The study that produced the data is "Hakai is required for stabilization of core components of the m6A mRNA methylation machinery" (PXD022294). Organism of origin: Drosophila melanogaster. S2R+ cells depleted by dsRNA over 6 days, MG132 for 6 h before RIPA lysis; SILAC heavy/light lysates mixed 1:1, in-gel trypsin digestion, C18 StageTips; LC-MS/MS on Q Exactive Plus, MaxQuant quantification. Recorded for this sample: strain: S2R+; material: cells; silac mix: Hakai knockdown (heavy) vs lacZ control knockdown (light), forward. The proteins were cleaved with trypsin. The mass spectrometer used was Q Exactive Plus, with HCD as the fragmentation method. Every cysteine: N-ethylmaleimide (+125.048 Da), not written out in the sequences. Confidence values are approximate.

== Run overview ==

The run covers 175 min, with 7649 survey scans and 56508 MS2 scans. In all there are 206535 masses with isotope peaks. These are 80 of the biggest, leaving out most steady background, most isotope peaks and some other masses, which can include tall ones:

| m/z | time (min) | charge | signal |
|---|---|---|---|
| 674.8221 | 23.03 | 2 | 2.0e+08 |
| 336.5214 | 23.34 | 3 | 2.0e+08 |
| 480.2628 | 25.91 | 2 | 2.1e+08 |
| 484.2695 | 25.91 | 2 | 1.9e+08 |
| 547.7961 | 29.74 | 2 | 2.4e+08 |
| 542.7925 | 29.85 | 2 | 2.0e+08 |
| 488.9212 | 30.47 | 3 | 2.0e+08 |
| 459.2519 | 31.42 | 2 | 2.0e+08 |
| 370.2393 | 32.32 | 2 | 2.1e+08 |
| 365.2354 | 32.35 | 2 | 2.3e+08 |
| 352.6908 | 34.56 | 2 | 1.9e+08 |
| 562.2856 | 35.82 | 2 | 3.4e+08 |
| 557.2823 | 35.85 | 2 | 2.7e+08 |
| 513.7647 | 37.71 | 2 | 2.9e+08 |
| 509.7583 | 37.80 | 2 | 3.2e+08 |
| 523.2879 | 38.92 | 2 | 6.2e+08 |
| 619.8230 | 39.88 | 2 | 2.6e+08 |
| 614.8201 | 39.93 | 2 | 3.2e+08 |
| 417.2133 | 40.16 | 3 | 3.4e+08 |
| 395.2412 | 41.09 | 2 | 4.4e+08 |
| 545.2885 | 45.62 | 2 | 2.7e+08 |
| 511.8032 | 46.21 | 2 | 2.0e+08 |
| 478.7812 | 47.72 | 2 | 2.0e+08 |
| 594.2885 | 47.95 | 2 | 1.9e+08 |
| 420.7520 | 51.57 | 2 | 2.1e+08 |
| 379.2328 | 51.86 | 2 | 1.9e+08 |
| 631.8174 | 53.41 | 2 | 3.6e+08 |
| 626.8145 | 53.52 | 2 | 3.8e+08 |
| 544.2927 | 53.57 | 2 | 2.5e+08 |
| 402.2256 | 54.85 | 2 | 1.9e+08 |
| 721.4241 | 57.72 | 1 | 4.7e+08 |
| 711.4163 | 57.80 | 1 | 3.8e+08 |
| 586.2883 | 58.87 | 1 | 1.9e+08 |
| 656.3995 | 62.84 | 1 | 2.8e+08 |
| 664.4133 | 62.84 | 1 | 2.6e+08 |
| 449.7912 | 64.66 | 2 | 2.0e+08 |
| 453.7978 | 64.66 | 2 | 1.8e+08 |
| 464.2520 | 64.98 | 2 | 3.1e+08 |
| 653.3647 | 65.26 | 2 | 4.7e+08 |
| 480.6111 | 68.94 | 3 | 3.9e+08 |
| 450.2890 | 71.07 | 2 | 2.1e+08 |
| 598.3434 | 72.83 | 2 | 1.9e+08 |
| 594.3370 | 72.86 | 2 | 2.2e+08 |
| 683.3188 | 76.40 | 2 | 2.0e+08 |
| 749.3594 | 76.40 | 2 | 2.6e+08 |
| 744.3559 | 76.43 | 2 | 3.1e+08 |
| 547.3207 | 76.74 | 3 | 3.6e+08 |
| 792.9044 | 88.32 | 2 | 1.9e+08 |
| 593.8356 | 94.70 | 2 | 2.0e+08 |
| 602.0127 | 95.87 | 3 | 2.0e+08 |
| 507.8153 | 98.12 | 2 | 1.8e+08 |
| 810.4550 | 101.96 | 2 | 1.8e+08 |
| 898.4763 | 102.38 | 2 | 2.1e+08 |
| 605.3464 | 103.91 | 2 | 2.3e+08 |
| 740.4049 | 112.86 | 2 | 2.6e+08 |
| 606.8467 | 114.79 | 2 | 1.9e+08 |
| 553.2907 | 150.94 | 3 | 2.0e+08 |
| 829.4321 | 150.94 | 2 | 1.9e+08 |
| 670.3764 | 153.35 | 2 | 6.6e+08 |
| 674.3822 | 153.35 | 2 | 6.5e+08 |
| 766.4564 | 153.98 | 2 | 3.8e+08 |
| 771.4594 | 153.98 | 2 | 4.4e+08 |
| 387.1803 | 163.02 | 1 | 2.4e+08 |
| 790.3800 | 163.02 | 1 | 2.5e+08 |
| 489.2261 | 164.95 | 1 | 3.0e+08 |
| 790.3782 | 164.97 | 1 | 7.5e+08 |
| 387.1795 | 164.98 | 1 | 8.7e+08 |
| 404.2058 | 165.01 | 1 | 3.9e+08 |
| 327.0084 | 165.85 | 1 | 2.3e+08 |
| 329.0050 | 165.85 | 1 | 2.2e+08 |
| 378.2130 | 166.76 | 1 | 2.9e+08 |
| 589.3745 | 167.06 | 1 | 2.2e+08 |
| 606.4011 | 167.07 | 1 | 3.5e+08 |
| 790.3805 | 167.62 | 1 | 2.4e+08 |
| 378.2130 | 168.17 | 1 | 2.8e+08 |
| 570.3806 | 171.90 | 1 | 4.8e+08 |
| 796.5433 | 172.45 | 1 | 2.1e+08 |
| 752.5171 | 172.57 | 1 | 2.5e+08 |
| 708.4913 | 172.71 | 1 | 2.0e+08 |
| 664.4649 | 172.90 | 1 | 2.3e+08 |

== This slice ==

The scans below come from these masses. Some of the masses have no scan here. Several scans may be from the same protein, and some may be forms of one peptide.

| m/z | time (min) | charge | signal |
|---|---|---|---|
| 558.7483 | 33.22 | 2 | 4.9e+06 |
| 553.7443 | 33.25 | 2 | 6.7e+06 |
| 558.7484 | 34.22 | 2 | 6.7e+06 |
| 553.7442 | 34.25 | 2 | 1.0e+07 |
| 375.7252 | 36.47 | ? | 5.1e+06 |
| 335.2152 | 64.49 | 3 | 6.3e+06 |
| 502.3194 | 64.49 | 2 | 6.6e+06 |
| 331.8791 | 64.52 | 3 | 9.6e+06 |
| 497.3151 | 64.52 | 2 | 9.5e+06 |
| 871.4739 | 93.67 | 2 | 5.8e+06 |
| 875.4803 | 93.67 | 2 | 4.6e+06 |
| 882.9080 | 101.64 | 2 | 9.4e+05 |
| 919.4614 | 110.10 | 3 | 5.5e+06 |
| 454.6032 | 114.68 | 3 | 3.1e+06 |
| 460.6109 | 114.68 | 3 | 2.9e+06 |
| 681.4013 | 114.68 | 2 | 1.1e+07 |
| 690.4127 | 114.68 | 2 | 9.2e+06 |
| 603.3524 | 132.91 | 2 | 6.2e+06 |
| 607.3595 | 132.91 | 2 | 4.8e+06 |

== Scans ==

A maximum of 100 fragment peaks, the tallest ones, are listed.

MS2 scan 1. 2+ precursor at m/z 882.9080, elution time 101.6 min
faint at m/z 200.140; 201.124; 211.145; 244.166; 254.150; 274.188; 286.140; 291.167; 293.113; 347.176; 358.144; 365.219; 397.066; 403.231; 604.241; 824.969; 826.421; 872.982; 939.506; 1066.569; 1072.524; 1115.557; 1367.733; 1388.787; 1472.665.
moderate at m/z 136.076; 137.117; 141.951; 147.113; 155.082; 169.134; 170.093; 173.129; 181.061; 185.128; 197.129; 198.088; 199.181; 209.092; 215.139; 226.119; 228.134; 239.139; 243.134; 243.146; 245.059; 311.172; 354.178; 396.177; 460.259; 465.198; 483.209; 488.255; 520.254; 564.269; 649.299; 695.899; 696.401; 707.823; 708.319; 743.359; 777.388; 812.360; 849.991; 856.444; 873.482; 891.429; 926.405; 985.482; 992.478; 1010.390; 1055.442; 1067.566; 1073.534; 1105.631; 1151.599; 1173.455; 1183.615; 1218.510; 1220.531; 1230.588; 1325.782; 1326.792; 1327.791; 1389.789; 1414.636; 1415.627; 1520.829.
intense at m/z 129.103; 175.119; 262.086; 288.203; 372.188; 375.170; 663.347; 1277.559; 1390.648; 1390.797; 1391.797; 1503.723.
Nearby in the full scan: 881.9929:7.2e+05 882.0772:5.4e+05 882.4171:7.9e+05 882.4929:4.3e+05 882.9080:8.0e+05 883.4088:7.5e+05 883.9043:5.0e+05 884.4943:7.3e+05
Plausible peptides:
- NM[Oxidation]LIGCTNNPYDLR [99%]
Source protein: LD38433p (Dmel\CG5112, Q9VBQ5)
Peaks accounted for: 136.076 (immonium Y), 175.119 (y1), 198.088 (b2-64), 245.059 (b2-17), 262.086 (b2), 288.203 (y2), 311.172 (b3-64), 347.176 (a3), 358.144 (b3-17), 375.170 (b3), 403.231 (y3), 460.259 (a4), 488.255 (b4), 663.347 (y5), 743.359 (y12-18(2+)), 777.388 (y6), 891.429 (y7), 992.478 (y8), 1220.531 (y9), 1277.559 (y10), 1390.648 (y11), 1503.723 (y12)

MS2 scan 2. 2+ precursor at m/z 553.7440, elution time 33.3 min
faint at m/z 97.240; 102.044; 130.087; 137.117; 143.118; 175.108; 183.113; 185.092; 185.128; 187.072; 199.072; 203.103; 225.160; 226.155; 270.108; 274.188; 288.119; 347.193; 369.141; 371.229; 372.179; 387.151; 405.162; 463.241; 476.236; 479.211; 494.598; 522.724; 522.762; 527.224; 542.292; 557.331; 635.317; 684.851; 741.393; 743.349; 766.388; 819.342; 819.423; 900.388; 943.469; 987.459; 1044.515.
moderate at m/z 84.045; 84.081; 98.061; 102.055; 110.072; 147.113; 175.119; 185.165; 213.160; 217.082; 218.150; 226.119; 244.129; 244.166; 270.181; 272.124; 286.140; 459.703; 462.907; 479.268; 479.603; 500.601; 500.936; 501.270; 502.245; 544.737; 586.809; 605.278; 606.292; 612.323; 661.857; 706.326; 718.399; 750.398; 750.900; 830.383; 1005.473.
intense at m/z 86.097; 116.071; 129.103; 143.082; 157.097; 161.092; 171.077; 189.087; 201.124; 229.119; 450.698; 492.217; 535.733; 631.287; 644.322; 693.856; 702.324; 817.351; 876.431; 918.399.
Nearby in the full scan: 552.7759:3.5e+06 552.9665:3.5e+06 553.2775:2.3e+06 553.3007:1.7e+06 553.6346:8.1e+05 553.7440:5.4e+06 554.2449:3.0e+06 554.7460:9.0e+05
Plausible peptides:
- STTDAECVR [99%]
Source protein: LD38433p (Dmel\CG5112, Q9VBQ5)
Peaks accounted for: 84.045 (immonium E-18), 102.055 (immonium E), 161.092 (a2), 171.077 (b2-18), 175.119 (y1), 189.087 (b2), 270.108 (int TDA-18), 272.124 (b3-18), 274.188 (y2), 288.119 (int TDA), 387.151 (b4-18), 405.162 (b4), 450.698 (y7-18(2+)), 459.703 (y7(2+)), 502.245 (y3), 544.737 (prec-18(2+)), 631.287 (y4), 702.324 (y5), 817.351 (y6), 900.388 (y7-18), 918.399 (y7)
Likely co-fragmented peptide: VEGLTEEEAK/2 at m/z 552.78, with 147.113 (y1), 218.150 (y2), 229.119 (b2), 286.140 (b3), 347.193 (y3), 476.236 (y4), 605.278 (y5), 706.326 (y6), 876.431 (y8), 1005.473 (y9)

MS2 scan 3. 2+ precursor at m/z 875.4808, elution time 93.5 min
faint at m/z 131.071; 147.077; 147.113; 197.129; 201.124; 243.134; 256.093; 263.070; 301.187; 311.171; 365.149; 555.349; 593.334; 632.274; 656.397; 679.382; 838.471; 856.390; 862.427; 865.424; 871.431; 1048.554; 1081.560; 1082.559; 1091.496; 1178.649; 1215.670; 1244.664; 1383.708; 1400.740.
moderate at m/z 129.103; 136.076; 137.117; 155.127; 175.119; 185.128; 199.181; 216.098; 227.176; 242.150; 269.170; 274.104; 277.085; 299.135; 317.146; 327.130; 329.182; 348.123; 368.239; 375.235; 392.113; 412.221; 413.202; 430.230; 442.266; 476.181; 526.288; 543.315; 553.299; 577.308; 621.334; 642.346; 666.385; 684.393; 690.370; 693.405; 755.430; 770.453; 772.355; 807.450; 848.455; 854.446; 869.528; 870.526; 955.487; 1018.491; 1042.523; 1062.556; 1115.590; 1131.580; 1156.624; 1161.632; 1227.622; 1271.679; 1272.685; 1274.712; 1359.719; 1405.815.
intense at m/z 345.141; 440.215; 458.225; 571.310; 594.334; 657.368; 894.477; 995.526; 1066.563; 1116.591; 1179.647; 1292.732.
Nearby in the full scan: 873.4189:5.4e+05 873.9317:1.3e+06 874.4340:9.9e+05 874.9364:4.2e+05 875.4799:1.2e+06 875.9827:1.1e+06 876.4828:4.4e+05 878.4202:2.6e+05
Plausible peptides:
- ESGAIIIATSNVPEVNK[Label:13C(6)15N(2)] [99%]
Source protein: LD38433p (Dmel\CG5112, Q9VBQ5)
Peaks accounted for: 137.117 (y1-18), 155.127 (y1), 185.128 (int AI), 197.129 (int VP), 199.181 (int II-28), 216.098 (int SGA), 227.176 (int II), 242.150 (int GAI), 256.093 (b3-18), 269.170 (y2), 274.104 (b3), 311.171 (int NVP), 317.146 (a4), 327.130 (b4-18), 329.182 (int SGAI), 345.141 (b4), 368.239 (y3), 430.230 (a5), 440.215 (b5-18), 458.225 (b5), 543.315 (a6), 553.299 (b6-18), 571.310 (b6), 577.308 (y5-17), 594.334 (y5), 656.397 (a7), 666.385 (b7-18), 684.393 (b7), 693.405 (y6), 755.430 (b8), 807.450 (y7), 838.471 (b9-18), 894.477 (y8), 995.526 (y9), 1048.554 (y10-18), 1066.563 (y10), 1156.624 (b12), 1161.632 (y11-18), 1179.647 (y11), 1274.712 (y12-18), 1292.732 (y12), 1405.815 (y13)

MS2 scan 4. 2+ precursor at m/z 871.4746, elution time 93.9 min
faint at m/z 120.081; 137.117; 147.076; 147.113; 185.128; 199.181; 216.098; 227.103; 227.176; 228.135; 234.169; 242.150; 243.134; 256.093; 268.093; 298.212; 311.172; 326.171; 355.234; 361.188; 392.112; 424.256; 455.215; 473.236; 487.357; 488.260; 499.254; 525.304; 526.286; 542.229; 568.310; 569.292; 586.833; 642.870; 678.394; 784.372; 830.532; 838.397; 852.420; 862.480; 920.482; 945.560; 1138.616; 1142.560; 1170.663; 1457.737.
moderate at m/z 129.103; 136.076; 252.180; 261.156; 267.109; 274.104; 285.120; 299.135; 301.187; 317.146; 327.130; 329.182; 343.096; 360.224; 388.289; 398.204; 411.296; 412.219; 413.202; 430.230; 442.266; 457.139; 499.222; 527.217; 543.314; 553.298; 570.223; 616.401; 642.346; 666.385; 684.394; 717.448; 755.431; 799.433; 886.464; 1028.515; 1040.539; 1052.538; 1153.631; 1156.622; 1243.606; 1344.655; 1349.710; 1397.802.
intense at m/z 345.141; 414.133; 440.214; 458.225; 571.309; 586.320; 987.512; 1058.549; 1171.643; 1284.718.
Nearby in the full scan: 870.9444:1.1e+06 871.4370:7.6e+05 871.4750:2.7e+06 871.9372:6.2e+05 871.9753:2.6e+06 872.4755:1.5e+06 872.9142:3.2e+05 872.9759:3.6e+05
Against scan 3, this peptide measures about 8.01 Da lighter. Recurring here: scan 3's b3, b4, b5, b6, b7, b8 and b12. Moved by the same mass: scan 3's y1 to 147.113, y2 to 261.156, y3 to 360.224, y5 to 586.320, y7 to 799.433.
Plausible peptides:
- ESGAIIIATSNVPEVNK [99%]
Source protein: LD38433p (Dmel\CG5112, Q9VBQ5)
Peaks accounted for: 129.103 (y1-18), 147.113 (y1), 185.128 (int AI), 199.181 (int II-28), 216.098 (int SGA), 227.103 (int PE), 227.176 (int II), 242.150 (int GAI), 256.093 (b3-18), 261.156 (y2), 274.104 (b3), 298.212 (int AII), 311.172 (int NVP), 317.146 (a4), 326.171 (int VPE), 327.130 (b4-18), 329.182 (int SGAI), 345.141 (b4), 355.234 (int GAII), 360.224 (y3), 398.204 (int SNVP), 411.296 (int AIII), 430.230 (a5), 440.214 (b5-18), 458.225 (b5), 543.314 (a6), 553.298 (b6-18), 568.310 (y5-18), 569.292 (y5-17), 571.309 (b6), 586.320 (y5), 666.385 (b7-18), 684.394 (b7), 755.431 (b8), 799.433 (y7), 886.464 (y8), 987.512 (y9), 1058.549 (y10), 1138.616 (b12-18), 1153.631 (y11-18), 1156.622 (b12), 1171.643 (y11), 1284.718 (y12), 1397.802 (y13)

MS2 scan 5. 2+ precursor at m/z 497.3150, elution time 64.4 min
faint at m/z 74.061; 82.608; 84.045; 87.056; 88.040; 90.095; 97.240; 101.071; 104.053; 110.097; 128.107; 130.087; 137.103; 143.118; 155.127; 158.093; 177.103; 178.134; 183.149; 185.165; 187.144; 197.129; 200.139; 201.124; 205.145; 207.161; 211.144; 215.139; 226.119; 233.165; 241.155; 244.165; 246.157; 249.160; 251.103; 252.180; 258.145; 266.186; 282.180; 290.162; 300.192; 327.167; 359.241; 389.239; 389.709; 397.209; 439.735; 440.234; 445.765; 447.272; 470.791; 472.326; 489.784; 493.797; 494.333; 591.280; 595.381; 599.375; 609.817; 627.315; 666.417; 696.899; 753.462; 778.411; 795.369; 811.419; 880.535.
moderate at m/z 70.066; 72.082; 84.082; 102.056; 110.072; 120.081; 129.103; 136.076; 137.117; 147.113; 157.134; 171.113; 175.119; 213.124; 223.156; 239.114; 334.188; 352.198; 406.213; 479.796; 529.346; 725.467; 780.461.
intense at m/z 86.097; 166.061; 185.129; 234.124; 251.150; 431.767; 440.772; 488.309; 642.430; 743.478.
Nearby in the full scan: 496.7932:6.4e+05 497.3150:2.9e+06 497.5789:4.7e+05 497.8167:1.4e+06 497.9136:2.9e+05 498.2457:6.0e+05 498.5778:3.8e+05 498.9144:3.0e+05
Plausible peptides:
- LHTLGLLAR [99%]
Source protein: LD38433p (Dmel\CG5112, Q9VBQ5)
Peaks accounted for: 74.061 (immonium T), 86.097 (immonium L/I), 110.072 (immonium H), 143.118 (int LG-28), 157.134 (int LA-28), 158.093 (y1-17), 171.113 (int LG), 175.119 (y1), 185.129 (int LA), 187.144 (int TL-28), 197.129 (int TL-18), 215.139 (int TL), 223.156 (a2), 239.114 (int HT), 246.157 (y2), 251.150 (b2), 334.188 (b3-18), 352.198 (b3), 359.241 (y3), 431.767 (y8-18(2+)), 440.772 (y8(2+)), 447.272 (b4-18), 472.326 (y4), 488.309 (prec-18(2+)), 529.346 (y5), 642.430 (y6), 725.467 (y7-18), 743.478 (y7), 880.535 (y8)

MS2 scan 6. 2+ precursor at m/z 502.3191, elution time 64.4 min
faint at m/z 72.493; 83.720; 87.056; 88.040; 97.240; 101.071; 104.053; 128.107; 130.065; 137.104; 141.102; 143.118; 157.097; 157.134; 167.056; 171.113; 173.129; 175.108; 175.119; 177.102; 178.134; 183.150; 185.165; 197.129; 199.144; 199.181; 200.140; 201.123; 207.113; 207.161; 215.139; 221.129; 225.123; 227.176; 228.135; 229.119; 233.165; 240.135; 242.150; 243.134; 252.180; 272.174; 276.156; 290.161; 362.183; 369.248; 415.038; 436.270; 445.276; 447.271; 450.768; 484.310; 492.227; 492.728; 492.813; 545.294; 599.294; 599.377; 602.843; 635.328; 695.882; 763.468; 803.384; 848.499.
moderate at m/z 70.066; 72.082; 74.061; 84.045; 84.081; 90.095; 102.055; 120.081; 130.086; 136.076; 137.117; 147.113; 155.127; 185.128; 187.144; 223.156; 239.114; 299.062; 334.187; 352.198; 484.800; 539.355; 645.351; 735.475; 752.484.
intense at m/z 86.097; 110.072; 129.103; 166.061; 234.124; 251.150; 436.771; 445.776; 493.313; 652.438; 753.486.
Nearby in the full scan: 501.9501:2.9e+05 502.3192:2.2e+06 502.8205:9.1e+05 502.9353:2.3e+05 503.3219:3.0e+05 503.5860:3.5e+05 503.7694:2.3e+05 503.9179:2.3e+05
Relative to scan 5, this peptide measures about 10.01 Da heavier. Recurring here: that scan's b2 and b3. Moved by the same mass: scan 5's y1 to 185.128, y3 to 369.248, y5 to 539.355, y6 to 652.438, y7 to 753.486.
Plausible peptides:
- LHTLGLLAR[Label:13C(6)15N(4)] [99%]
Source protein: LD38433p (Dmel\CG5112, Q9VBQ5)
Peaks accounted for: 74.061 (immonium T), 86.097 (immonium L/I), 110.072 (immonium H), 143.118 (int LG-28), 171.113 (int LG), 185.128 (y1), 187.144 (int TL-28), 197.129 (int TL-18), 199.181 (int LL-28), 215.139 (int TL), 223.156 (a2), 227.176 (int LL), 239.114 (int HT), 251.150 (b2), 334.187 (b3-18), 352.198 (b3), 369.248 (y3), 436.771 (y8-18(2+)), 445.776 (y8(2+)), 447.271 (b4-18), 493.313 (prec-18(2+)), 539.355 (y5), 652.438 (y6), 735.475 (y7-18), 753.486 (y7)

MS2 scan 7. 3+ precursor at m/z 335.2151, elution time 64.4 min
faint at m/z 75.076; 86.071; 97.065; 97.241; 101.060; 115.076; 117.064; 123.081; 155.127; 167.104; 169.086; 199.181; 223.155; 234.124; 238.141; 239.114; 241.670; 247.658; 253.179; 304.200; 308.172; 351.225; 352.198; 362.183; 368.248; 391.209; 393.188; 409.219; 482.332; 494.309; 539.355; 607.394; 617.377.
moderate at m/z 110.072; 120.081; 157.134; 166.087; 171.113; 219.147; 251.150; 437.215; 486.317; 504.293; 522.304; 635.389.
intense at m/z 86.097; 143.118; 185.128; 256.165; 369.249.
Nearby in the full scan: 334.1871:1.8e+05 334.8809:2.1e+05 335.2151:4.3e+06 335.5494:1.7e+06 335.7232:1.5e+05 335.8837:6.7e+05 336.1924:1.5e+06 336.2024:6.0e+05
Same neutral mass as scan 6, at another charge and at about the same time. Recurring here: scan 6's b2, b3, y1, y3 and y5.
Plausible peptides:
- LHTLGLLAR[Label:13C(6)15N(4)] [99%]
Source protein: LD38433p (Dmel\CG5112, Q9VBQ5)
Peaks accounted for: 86.097 (immonium L/I), 110.072 (immonium H), 143.118 (int LG-28), 171.113 (int LG), 185.128 (y1), 223.155 (a2), 239.114 (int HT), 241.670 (y4(2+)), 251.150 (b2), 256.165 (y2), 352.198 (b3), 369.249 (y3), 409.219 (int HTLG), 482.332 (y4), 494.309 (a5), 504.293 (b5-18), 522.304 (b5), 539.355 (y5), 607.394 (a6), 617.377 (b6-18), 635.389 (b6)

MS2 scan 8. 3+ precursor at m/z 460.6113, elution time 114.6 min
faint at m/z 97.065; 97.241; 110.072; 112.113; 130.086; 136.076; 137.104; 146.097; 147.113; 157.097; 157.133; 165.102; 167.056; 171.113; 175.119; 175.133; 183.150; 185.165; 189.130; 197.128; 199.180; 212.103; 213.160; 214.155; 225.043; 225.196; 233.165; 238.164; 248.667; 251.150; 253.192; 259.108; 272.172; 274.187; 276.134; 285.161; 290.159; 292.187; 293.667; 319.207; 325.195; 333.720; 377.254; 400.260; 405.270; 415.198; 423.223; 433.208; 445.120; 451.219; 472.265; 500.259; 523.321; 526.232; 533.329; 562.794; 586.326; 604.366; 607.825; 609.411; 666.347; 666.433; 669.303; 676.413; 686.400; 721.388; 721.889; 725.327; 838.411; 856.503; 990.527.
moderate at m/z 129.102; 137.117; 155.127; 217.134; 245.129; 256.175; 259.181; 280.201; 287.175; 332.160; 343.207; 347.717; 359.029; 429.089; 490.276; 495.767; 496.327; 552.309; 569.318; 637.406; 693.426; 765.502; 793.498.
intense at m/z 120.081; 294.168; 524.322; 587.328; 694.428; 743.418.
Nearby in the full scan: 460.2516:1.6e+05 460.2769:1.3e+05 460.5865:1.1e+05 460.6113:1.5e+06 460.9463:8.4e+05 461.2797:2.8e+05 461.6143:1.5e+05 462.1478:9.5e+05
Plausible peptides:
- R[Label:13C(6)15N(4)]LPFLGVPFSTK[Label:13C(6)15N(2)] [99%]
Source protein: LD38433p (Dmel\CG5112, Q9VBQ5)
Peaks accounted for: 120.081 (immonium F), 129.102 (int GV-28), 137.117 (y1-18), 155.127 (y1), 157.097 (int GV), 171.113 (int LG), 189.130 (b3(2+)), 197.128 (int VP), 217.134 (int PF-28), 238.164 (y2-18), 245.129 (int PF), 256.175 (y2), 280.201 (b2), 285.161 (y5-18(2+)), 294.168 (y5(2+)), 319.207 (b5(2+)), 325.195 (y3-18), 332.160 (int PFS), 343.207 (y3), 347.717 (b6(2+)), 377.254 (b3), 433.208 (int PFST), 472.265 (y4-18), 490.276 (y4), 496.327 (a4), 524.322 (b4), 569.318 (y5-18), 587.328 (y5), 609.411 (a5), 637.406 (b5), 666.433 (a6), 676.413 (b6-18), 686.400 (y6), 694.428 (b6), 743.418 (y7), 765.502 (a7), 793.498 (b7), 856.503 (y8)

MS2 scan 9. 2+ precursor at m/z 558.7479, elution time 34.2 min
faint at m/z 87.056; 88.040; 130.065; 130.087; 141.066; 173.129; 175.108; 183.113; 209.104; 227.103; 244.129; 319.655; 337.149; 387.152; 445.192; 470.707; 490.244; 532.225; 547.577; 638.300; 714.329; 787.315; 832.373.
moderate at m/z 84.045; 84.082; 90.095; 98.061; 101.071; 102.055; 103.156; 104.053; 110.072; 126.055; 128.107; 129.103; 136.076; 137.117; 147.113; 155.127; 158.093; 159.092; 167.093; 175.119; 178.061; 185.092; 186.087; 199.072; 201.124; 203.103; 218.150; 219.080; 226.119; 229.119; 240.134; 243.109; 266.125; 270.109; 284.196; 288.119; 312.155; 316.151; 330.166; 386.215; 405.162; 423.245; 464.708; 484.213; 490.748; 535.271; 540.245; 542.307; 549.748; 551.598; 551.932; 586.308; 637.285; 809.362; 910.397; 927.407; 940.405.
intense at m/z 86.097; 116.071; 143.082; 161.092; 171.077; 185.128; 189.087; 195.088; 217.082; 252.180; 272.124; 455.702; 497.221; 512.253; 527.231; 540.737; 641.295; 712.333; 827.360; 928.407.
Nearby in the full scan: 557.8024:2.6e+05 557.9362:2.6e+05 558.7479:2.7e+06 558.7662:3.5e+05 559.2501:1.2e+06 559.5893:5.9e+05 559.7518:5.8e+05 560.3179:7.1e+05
Relative to scan 2, this peptide measures about 10.01 Da heavier. Shared peaks include scan 2's b2 and b4. Moved by the same mass: that scan's y1 to 185.128, y2 to 284.196, y3 to 512.253, y4 to 641.295, y5 to 712.333.
Plausible peptides:
- STTDAECVR[Label:13C(6)15N(4)] [99%]
Source protein: LD38433p (Dmel\CG5112, Q9VBQ5)
Peaks accounted for: 84.045 (immonium E-18), 88.040 (immonium D), 102.055 (immonium E), 161.092 (a2), 171.077 (b2-18), 175.108 (int TT-28), 185.092 (int TT-18), 185.128 (y1), 189.087 (b2), 199.072 (int TD-18), 203.103 (int TT), 217.082 (int TD), 270.109 (int TDA-18), 272.124 (b3-18), 284.196 (y2), 288.119 (int TDA), 387.152 (b4-18), 405.162 (b4), 455.702 (y7-18(2+)), 464.708 (y7(2+)), 512.253 (y3), 641.295 (y4), 712.333 (y5), 827.360 (y6), 910.397 (y7-18), 928.407 (y7)

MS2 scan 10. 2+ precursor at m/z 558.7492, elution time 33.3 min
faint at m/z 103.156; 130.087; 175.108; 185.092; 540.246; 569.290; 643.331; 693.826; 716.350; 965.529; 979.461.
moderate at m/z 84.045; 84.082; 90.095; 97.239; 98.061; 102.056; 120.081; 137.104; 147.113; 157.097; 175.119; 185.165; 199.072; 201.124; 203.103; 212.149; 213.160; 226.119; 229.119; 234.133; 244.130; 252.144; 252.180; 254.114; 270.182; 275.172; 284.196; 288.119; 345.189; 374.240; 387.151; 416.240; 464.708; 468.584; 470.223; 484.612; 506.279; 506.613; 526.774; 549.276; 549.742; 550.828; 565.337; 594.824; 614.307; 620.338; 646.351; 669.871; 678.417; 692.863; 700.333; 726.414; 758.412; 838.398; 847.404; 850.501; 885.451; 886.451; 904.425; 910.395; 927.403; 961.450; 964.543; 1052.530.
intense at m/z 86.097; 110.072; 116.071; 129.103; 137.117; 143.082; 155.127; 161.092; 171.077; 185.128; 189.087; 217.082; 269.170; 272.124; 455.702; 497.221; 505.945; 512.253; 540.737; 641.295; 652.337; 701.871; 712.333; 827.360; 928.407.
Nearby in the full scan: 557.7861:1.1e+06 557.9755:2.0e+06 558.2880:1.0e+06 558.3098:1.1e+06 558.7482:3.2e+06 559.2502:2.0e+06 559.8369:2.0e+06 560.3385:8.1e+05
Same precursor as scan 9. Shared peaks include scan 9's y1, y2, y3, y4, y5, y6, y7 and y7(2+).
Plausible peptides:
- STTDAECVR[Label:13C(6)15N(4)] [99%]
Source protein: LD38433p (Dmel\CG5112, Q9VBQ5)
Peaks accounted for: 84.045 (immonium E-18), 102.056 (immonium E), 161.092 (a2), 171.077 (b2-18), 185.128 (y1), 189.087 (b2), 272.124 (b3-18), 284.196 (y2), 288.119 (int TDA), 387.151 (b4-18), 455.702 (y7-18(2+)), 464.708 (y7(2+)), 512.253 (y3), 549.742 (prec-18(2+)), 641.295 (y4), 712.333 (y5), 827.360 (y6), 910.395 (y7-18), 928.407 (y7)

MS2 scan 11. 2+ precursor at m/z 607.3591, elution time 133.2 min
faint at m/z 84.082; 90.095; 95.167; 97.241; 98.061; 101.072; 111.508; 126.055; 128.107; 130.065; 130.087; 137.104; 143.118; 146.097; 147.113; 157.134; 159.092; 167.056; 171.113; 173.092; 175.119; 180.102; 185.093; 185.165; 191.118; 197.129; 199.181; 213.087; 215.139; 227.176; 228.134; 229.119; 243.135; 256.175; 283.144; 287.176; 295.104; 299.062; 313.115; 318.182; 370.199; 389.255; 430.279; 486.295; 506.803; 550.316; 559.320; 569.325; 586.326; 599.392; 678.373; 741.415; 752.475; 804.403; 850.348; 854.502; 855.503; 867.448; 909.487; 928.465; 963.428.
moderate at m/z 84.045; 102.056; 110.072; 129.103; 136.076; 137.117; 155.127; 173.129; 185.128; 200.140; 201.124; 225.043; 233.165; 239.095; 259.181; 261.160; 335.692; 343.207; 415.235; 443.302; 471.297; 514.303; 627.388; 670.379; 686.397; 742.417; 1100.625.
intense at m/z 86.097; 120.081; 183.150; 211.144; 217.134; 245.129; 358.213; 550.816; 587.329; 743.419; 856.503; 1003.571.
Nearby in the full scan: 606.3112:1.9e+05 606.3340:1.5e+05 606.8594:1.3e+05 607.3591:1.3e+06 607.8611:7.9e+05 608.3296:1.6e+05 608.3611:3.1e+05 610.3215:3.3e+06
Relative to scan 8, the neutral mass is about 166.11 Da lighter. Shared peaks include that scan's y1, y2, y3, y5, y6, y7 and y8. Shifted by that mass: scan 8's b3 to 211.144 (b2 here), b4 to 358.213 (b3 here), b5 to 471.297 (b4 here), b7 to 627.388 (b6 here).
Plausible peptides:
- LPFLGVPFSTK[Label:13C(6)15N(2)] [99%]
Source protein: LD38433p (Dmel\CG5112, Q9VBQ5)
Peaks accounted for: 86.097 (immonium L/I), 120.081 (immonium F), 137.117 (y1-18), 143.118 (int LG-28), 155.127 (y1), 171.113 (int LG), 183.150 (a2), 197.129 (int VP), 211.144 (b2), 217.134 (int PF-28), 233.165 (int FL-28), 245.129 (int PF), 256.175 (y2), 261.160 (int FL), 318.182 (int FLG), 343.207 (y3), 358.213 (b3), 415.235 (int PFLG), 443.302 (a4), 471.297 (b4), 514.303 (int PFLGV), 550.816 (y10(2+)), 587.329 (y5), 599.392 (a6), 627.388 (b6), 686.397 (y6), 743.419 (y7), 856.503 (y8), 1003.571 (y9), 1100.625 (y10)

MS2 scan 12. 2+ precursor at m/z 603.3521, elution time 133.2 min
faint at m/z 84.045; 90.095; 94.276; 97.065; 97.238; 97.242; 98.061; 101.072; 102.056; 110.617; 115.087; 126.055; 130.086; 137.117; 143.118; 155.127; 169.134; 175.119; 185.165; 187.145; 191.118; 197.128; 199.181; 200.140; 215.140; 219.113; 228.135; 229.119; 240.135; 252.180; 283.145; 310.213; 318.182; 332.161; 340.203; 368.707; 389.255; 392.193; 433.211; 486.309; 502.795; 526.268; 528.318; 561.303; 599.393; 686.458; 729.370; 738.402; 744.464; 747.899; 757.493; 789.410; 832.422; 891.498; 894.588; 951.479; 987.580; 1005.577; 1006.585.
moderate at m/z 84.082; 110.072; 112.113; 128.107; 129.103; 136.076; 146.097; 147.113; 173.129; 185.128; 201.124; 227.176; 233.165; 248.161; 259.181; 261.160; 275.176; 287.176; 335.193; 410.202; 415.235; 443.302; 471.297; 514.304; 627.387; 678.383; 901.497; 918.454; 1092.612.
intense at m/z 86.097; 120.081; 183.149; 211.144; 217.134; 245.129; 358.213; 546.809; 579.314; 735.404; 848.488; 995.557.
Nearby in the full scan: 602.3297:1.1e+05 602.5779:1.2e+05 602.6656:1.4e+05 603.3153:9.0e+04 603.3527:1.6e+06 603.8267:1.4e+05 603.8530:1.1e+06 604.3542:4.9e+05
Relative to scan 11, the neutral mass is about 8.01 Da lighter. The peaks in common include scan 11's b2, b3, b4 and b6. Shifted by that mass: scan 11's y1 to 147.113, y2 to 248.161, y3 to 335.193, y5 to 579.314, y6 to 678.383.
Plausible peptides:
- LPFLGVPFSTK [99%]
Source protein: LD38433p (Dmel\CG5112, Q9VBQ5)
Peaks accounted for: 84.082 (immonium K-17), 86.097 (immonium L/I), 120.081 (immonium F), 129.103 (y1-18), 130.086 (y1-17), 147.113 (y1), 169.134 (int VP-28), 183.149 (a2), 197.128 (int VP), 211.144 (b2), 217.134 (int PF-28), 233.165 (int FL-28), 245.129 (int PF), 248.161 (y2), 261.160 (int FL), 318.182 (int FLG), 332.161 (int PFS), 335.193 (y3), 340.203 (b3-18), 358.213 (b3), 415.235 (int PFLG), 433.211 (int PFST), 443.302 (a4), 471.297 (b4), 514.304 (int PFLGV), 528.318 (b5), 546.809 (y10(2+)), 561.303 (y5-18), 579.314 (y5), 599.393 (a6), 627.387 (b6), 678.383 (y6), 735.404 (y7), 848.488 (y8), 995.557 (y9), 1092.612 (y10)

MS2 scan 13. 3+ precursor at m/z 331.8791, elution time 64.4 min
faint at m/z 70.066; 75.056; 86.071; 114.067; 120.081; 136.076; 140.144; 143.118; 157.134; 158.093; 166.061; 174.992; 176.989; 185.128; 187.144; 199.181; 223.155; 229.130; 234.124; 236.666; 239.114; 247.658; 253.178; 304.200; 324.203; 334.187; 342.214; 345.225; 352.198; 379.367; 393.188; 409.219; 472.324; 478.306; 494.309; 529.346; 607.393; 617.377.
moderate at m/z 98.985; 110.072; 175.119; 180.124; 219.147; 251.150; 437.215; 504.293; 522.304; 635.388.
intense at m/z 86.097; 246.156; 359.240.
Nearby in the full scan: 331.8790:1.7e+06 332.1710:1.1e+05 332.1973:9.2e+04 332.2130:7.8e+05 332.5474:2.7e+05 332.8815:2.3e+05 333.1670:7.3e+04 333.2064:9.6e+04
Same neutral mass as scan 5, in a different charge state and at about the same time. Recurring here: that scan's b2, b3, y1, y2, y3, y4 and y5.
Plausible peptides:
- LHTLGLLAR [99%]
Source protein: LD38433p (Dmel\CG5112, Q9VBQ5)
Peaks accounted for: 86.097 (immonium L/I), 110.072 (immonium H), 157.134 (int LA-28), 158.093 (y1-17), 175.119 (y1), 180.124 (y3(2+)), 185.128 (int LA), 223.155 (a2), 229.130 (y2-17), 236.666 (y4(2+)), 239.114 (int HT), 246.156 (y2), 251.150 (b2), 324.203 (a3), 334.187 (b3-18), 342.214 (y3-17), 352.198 (b3), 359.240 (y3), 409.219 (int HTLG), 472.324 (y4), 494.309 (a5), 504.293 (b5-18), 522.304 (b5), 529.346 (y5), 607.393 (a6), 617.377 (b6-18), 635.388 (b6)

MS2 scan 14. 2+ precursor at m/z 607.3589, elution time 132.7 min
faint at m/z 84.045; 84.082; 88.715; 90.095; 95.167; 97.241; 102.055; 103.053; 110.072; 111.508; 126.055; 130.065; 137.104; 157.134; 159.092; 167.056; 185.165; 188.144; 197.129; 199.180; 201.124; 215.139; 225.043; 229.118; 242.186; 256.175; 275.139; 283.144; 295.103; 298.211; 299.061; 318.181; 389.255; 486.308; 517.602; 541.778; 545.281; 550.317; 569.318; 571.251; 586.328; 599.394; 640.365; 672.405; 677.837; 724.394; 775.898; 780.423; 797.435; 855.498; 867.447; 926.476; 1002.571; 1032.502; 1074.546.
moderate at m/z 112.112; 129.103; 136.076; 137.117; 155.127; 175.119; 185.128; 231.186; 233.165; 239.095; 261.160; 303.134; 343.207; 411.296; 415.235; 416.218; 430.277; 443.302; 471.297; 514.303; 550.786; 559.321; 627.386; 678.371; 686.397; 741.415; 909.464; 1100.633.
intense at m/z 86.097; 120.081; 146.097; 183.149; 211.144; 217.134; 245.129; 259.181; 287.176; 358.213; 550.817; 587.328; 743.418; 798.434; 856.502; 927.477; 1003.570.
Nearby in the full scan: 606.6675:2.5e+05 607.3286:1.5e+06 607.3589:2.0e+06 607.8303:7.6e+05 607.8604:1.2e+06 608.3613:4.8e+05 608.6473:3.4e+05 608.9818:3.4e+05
The same precursor as scan 11 and at about the same time. The peaks in common include scan 11's y3, y5, y6, y7, y8, y9, y10 and y10(2+).
Plausible peptides:
- LPFLGVPFSTK[Label:13C(6)15N(2)] [99%]
Source protein: LD38433p (Dmel\CG5112, Q9VBQ5)
Peaks accounted for: 86.097 (immonium L/I), 120.081 (immonium F), 137.117 (y1-18), 155.127 (y1), 183.149 (a2), 197.129 (int VP), 211.144 (b2), 217.134 (int PF-28), 233.165 (int FL-28), 245.129 (int PF), 256.175 (y2), 261.160 (int FL), 318.181 (int FLG), 343.207 (y3), 358.213 (b3), 415.235 (int PFLG), 443.302 (a4), 471.297 (b4), 514.303 (int PFLGV), 550.817 (y10(2+)), 569.318 (y5-18), 587.328 (y5), 599.394 (a6), 627.386 (b6), 686.397 (y6), 743.418 (y7), 856.502 (y8), 1003.570 (y9), 1100.633 (y10)

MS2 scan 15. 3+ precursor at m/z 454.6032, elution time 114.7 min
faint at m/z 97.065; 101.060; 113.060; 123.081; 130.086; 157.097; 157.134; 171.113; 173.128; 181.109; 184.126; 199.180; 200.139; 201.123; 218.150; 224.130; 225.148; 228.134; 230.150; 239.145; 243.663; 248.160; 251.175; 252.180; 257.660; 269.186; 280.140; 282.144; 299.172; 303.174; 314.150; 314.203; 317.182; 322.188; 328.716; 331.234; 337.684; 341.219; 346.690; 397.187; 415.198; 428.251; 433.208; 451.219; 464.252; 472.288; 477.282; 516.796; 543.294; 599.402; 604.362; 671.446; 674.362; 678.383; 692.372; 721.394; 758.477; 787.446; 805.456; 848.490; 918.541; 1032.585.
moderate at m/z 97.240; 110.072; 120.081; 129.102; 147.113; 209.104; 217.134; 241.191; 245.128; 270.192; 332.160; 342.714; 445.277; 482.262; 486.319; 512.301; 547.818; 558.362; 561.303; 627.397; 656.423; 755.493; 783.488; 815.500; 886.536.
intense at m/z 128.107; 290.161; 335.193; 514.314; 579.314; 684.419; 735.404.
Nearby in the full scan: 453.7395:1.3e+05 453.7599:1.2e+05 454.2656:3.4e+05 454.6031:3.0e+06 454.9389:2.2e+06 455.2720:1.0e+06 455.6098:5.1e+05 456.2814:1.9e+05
Compared with scan 12, the neutral mass is about 156.10 Da heavier. Recurring here: scan 12's y1, y2, y3, y5, y6, y7 and y8. Moved by the same mass: scan 12's b3 to 514.314 (b4 here), b4 to 627.397 (b5 here), b5 to 684.419 (b6 here), b6 to 783.488 (b7 here).
Plausible peptides:
- RLPFLGVPFSTK [99%]
Source protein: LD38433p (Dmel\CG5112, Q9VBQ5)
Peaks accounted for: 120.081 (immonium F), 129.102 (y1-18), 130.086 (y1-17), 147.113 (y1), 157.097 (int GV), 171.113 (int LG), 184.126 (b3(2+)), 217.134 (int PF-28), 230.150 (y2-18), 245.128 (int PF), 248.160 (y2), 252.180 (b2-18), 257.660 (b4(2+)), 270.192 (b2), 290.161 (y5(2+)), 314.150 (int PFS-18), 314.203 (b5(2+)), 317.182 (y3-18), 332.160 (int PFS), 335.193 (y3), 342.714 (b6(2+)), 433.208 (int PFST), 464.252 (y4-18), 482.262 (y4), 486.319 (a4), 514.314 (b4), 561.303 (y5-18), 579.314 (y5), 599.402 (a5), 627.397 (b5), 656.423 (a6), 678.383 (y6), 684.419 (b6), 735.404 (y7), 755.493 (a7), 783.488 (b7), 848.490 (y8)

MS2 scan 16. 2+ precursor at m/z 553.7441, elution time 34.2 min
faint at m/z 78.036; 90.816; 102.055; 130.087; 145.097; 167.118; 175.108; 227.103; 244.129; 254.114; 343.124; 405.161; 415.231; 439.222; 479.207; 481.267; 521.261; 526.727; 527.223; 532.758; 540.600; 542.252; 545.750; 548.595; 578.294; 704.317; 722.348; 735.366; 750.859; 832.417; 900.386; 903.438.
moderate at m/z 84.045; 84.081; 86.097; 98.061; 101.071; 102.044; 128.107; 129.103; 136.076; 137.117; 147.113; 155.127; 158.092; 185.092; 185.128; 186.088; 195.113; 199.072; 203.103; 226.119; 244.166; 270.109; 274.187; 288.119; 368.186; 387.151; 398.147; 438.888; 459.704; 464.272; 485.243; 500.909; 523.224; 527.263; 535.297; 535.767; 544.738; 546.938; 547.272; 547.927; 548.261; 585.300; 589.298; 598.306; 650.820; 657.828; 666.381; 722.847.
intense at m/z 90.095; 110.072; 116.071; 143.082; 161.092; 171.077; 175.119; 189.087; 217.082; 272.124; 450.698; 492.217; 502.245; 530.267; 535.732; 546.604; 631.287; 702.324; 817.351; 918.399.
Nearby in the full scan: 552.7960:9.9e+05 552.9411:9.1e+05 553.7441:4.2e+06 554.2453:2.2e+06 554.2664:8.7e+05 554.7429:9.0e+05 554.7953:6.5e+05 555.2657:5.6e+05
The same precursor as scan 2. The peaks in common include scan 2's y1, y2, y3, y4, y5, y6, y7 and y7(2+).
Plausible peptides:
- STTDAECVR [99%]
Source protein: LD38433p (Dmel\CG5112, Q9VBQ5)
Peaks accounted for: 84.045 (immonium E-18), 102.055 (immonium E), 158.092 (y1-17), 161.092 (a2), 171.077 (b2-18), 175.108 (int TT-28), 175.119 (y1), 185.092 (int TT-18), 189.087 (b2), 199.072 (int TD-18), 203.103 (int TT), 217.082 (int TD), 270.109 (int TDA-18), 272.124 (b3-18), 274.187 (y2), 288.119 (int TDA), 387.151 (b4-18), 405.161 (b4), 450.698 (y7-18(2+)), 459.704 (y7(2+)), 502.245 (y3), 544.738 (prec-18(2+)), 631.287 (y4), 702.324 (y5), 817.351 (y6), 900.386 (y7-18), 918.399 (y7)

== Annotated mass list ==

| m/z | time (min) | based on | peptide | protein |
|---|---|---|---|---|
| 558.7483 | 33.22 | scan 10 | STTDAECVR[Label:13C(6)15N(4)] | LD38433p (Q9VBQ5) |
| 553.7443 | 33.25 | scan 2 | STTDAECVR | LD38433p (Q9VBQ5) |
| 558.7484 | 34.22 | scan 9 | STTDAECVR[Label:13C(6)15N(4)] | LD38433p (Q9VBQ5) |
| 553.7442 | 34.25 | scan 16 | STTDAECVR | LD38433p (Q9VBQ5) |
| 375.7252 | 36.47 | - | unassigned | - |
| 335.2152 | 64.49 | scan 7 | LHTLGLLAR[Label:13C(6)15N(4)] | LD38433p (Q9VBQ5) |
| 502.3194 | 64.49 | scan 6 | LHTLGLLAR[Label:13C(6)15N(4)] | LD38433p (Q9VBQ5) |
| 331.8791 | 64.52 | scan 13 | LHTLGLLAR | LD38433p (Q9VBQ5) |
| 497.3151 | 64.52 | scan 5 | LHTLGLLAR | LD38433p (Q9VBQ5) |
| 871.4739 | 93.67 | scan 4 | ESGAIIIATSNVPEVNK | LD38433p (Q9VBQ5) |
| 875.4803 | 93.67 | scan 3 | ESGAIIIATSNVPEVNK[Label:13C(6)15N(2)] | LD38433p (Q9VBQ5) |
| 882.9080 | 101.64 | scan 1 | NM[Oxidation]LIGCTNNPYDLR | LD38433p (Q9VBQ5) |
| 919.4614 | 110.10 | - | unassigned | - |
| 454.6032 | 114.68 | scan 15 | RLPFLGVPFSTK | LD38433p (Q9VBQ5) |
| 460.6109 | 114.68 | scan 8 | R[Label:13C(6)15N(4)]LPFLGVPFSTK[Label:13C(6)15N(2)] | LD38433p (Q9VBQ5) |
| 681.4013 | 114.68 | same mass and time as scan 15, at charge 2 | RLPFLGVPFSTK | LD38433p (Q9VBQ5) |
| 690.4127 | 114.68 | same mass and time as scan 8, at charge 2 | R[Label:13C(6)15N(4)]LPFLGVPFSTK[Label:13C(6)15N(2)] | LD38433p (Q9VBQ5) |
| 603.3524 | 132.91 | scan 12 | LPFLGVPFSTK | LD38433p (Q9VBQ5) |
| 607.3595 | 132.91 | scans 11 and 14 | LPFLGVPFSTK[Label:13C(6)15N(2)] | LD38433p (Q9VBQ5) |

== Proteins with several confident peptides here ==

- Scans 1, 2, 3, 4, 5, 6, 7, 8, 9, 10, 11, 12, 13, 14, 15 and 16: 6 peptides of LD38433p (Dmel\CG5112, Q9VBQ5). These scans cover residues 119-130, 139-147, 152-160, 164-180 and 186-199 of its 523 residues.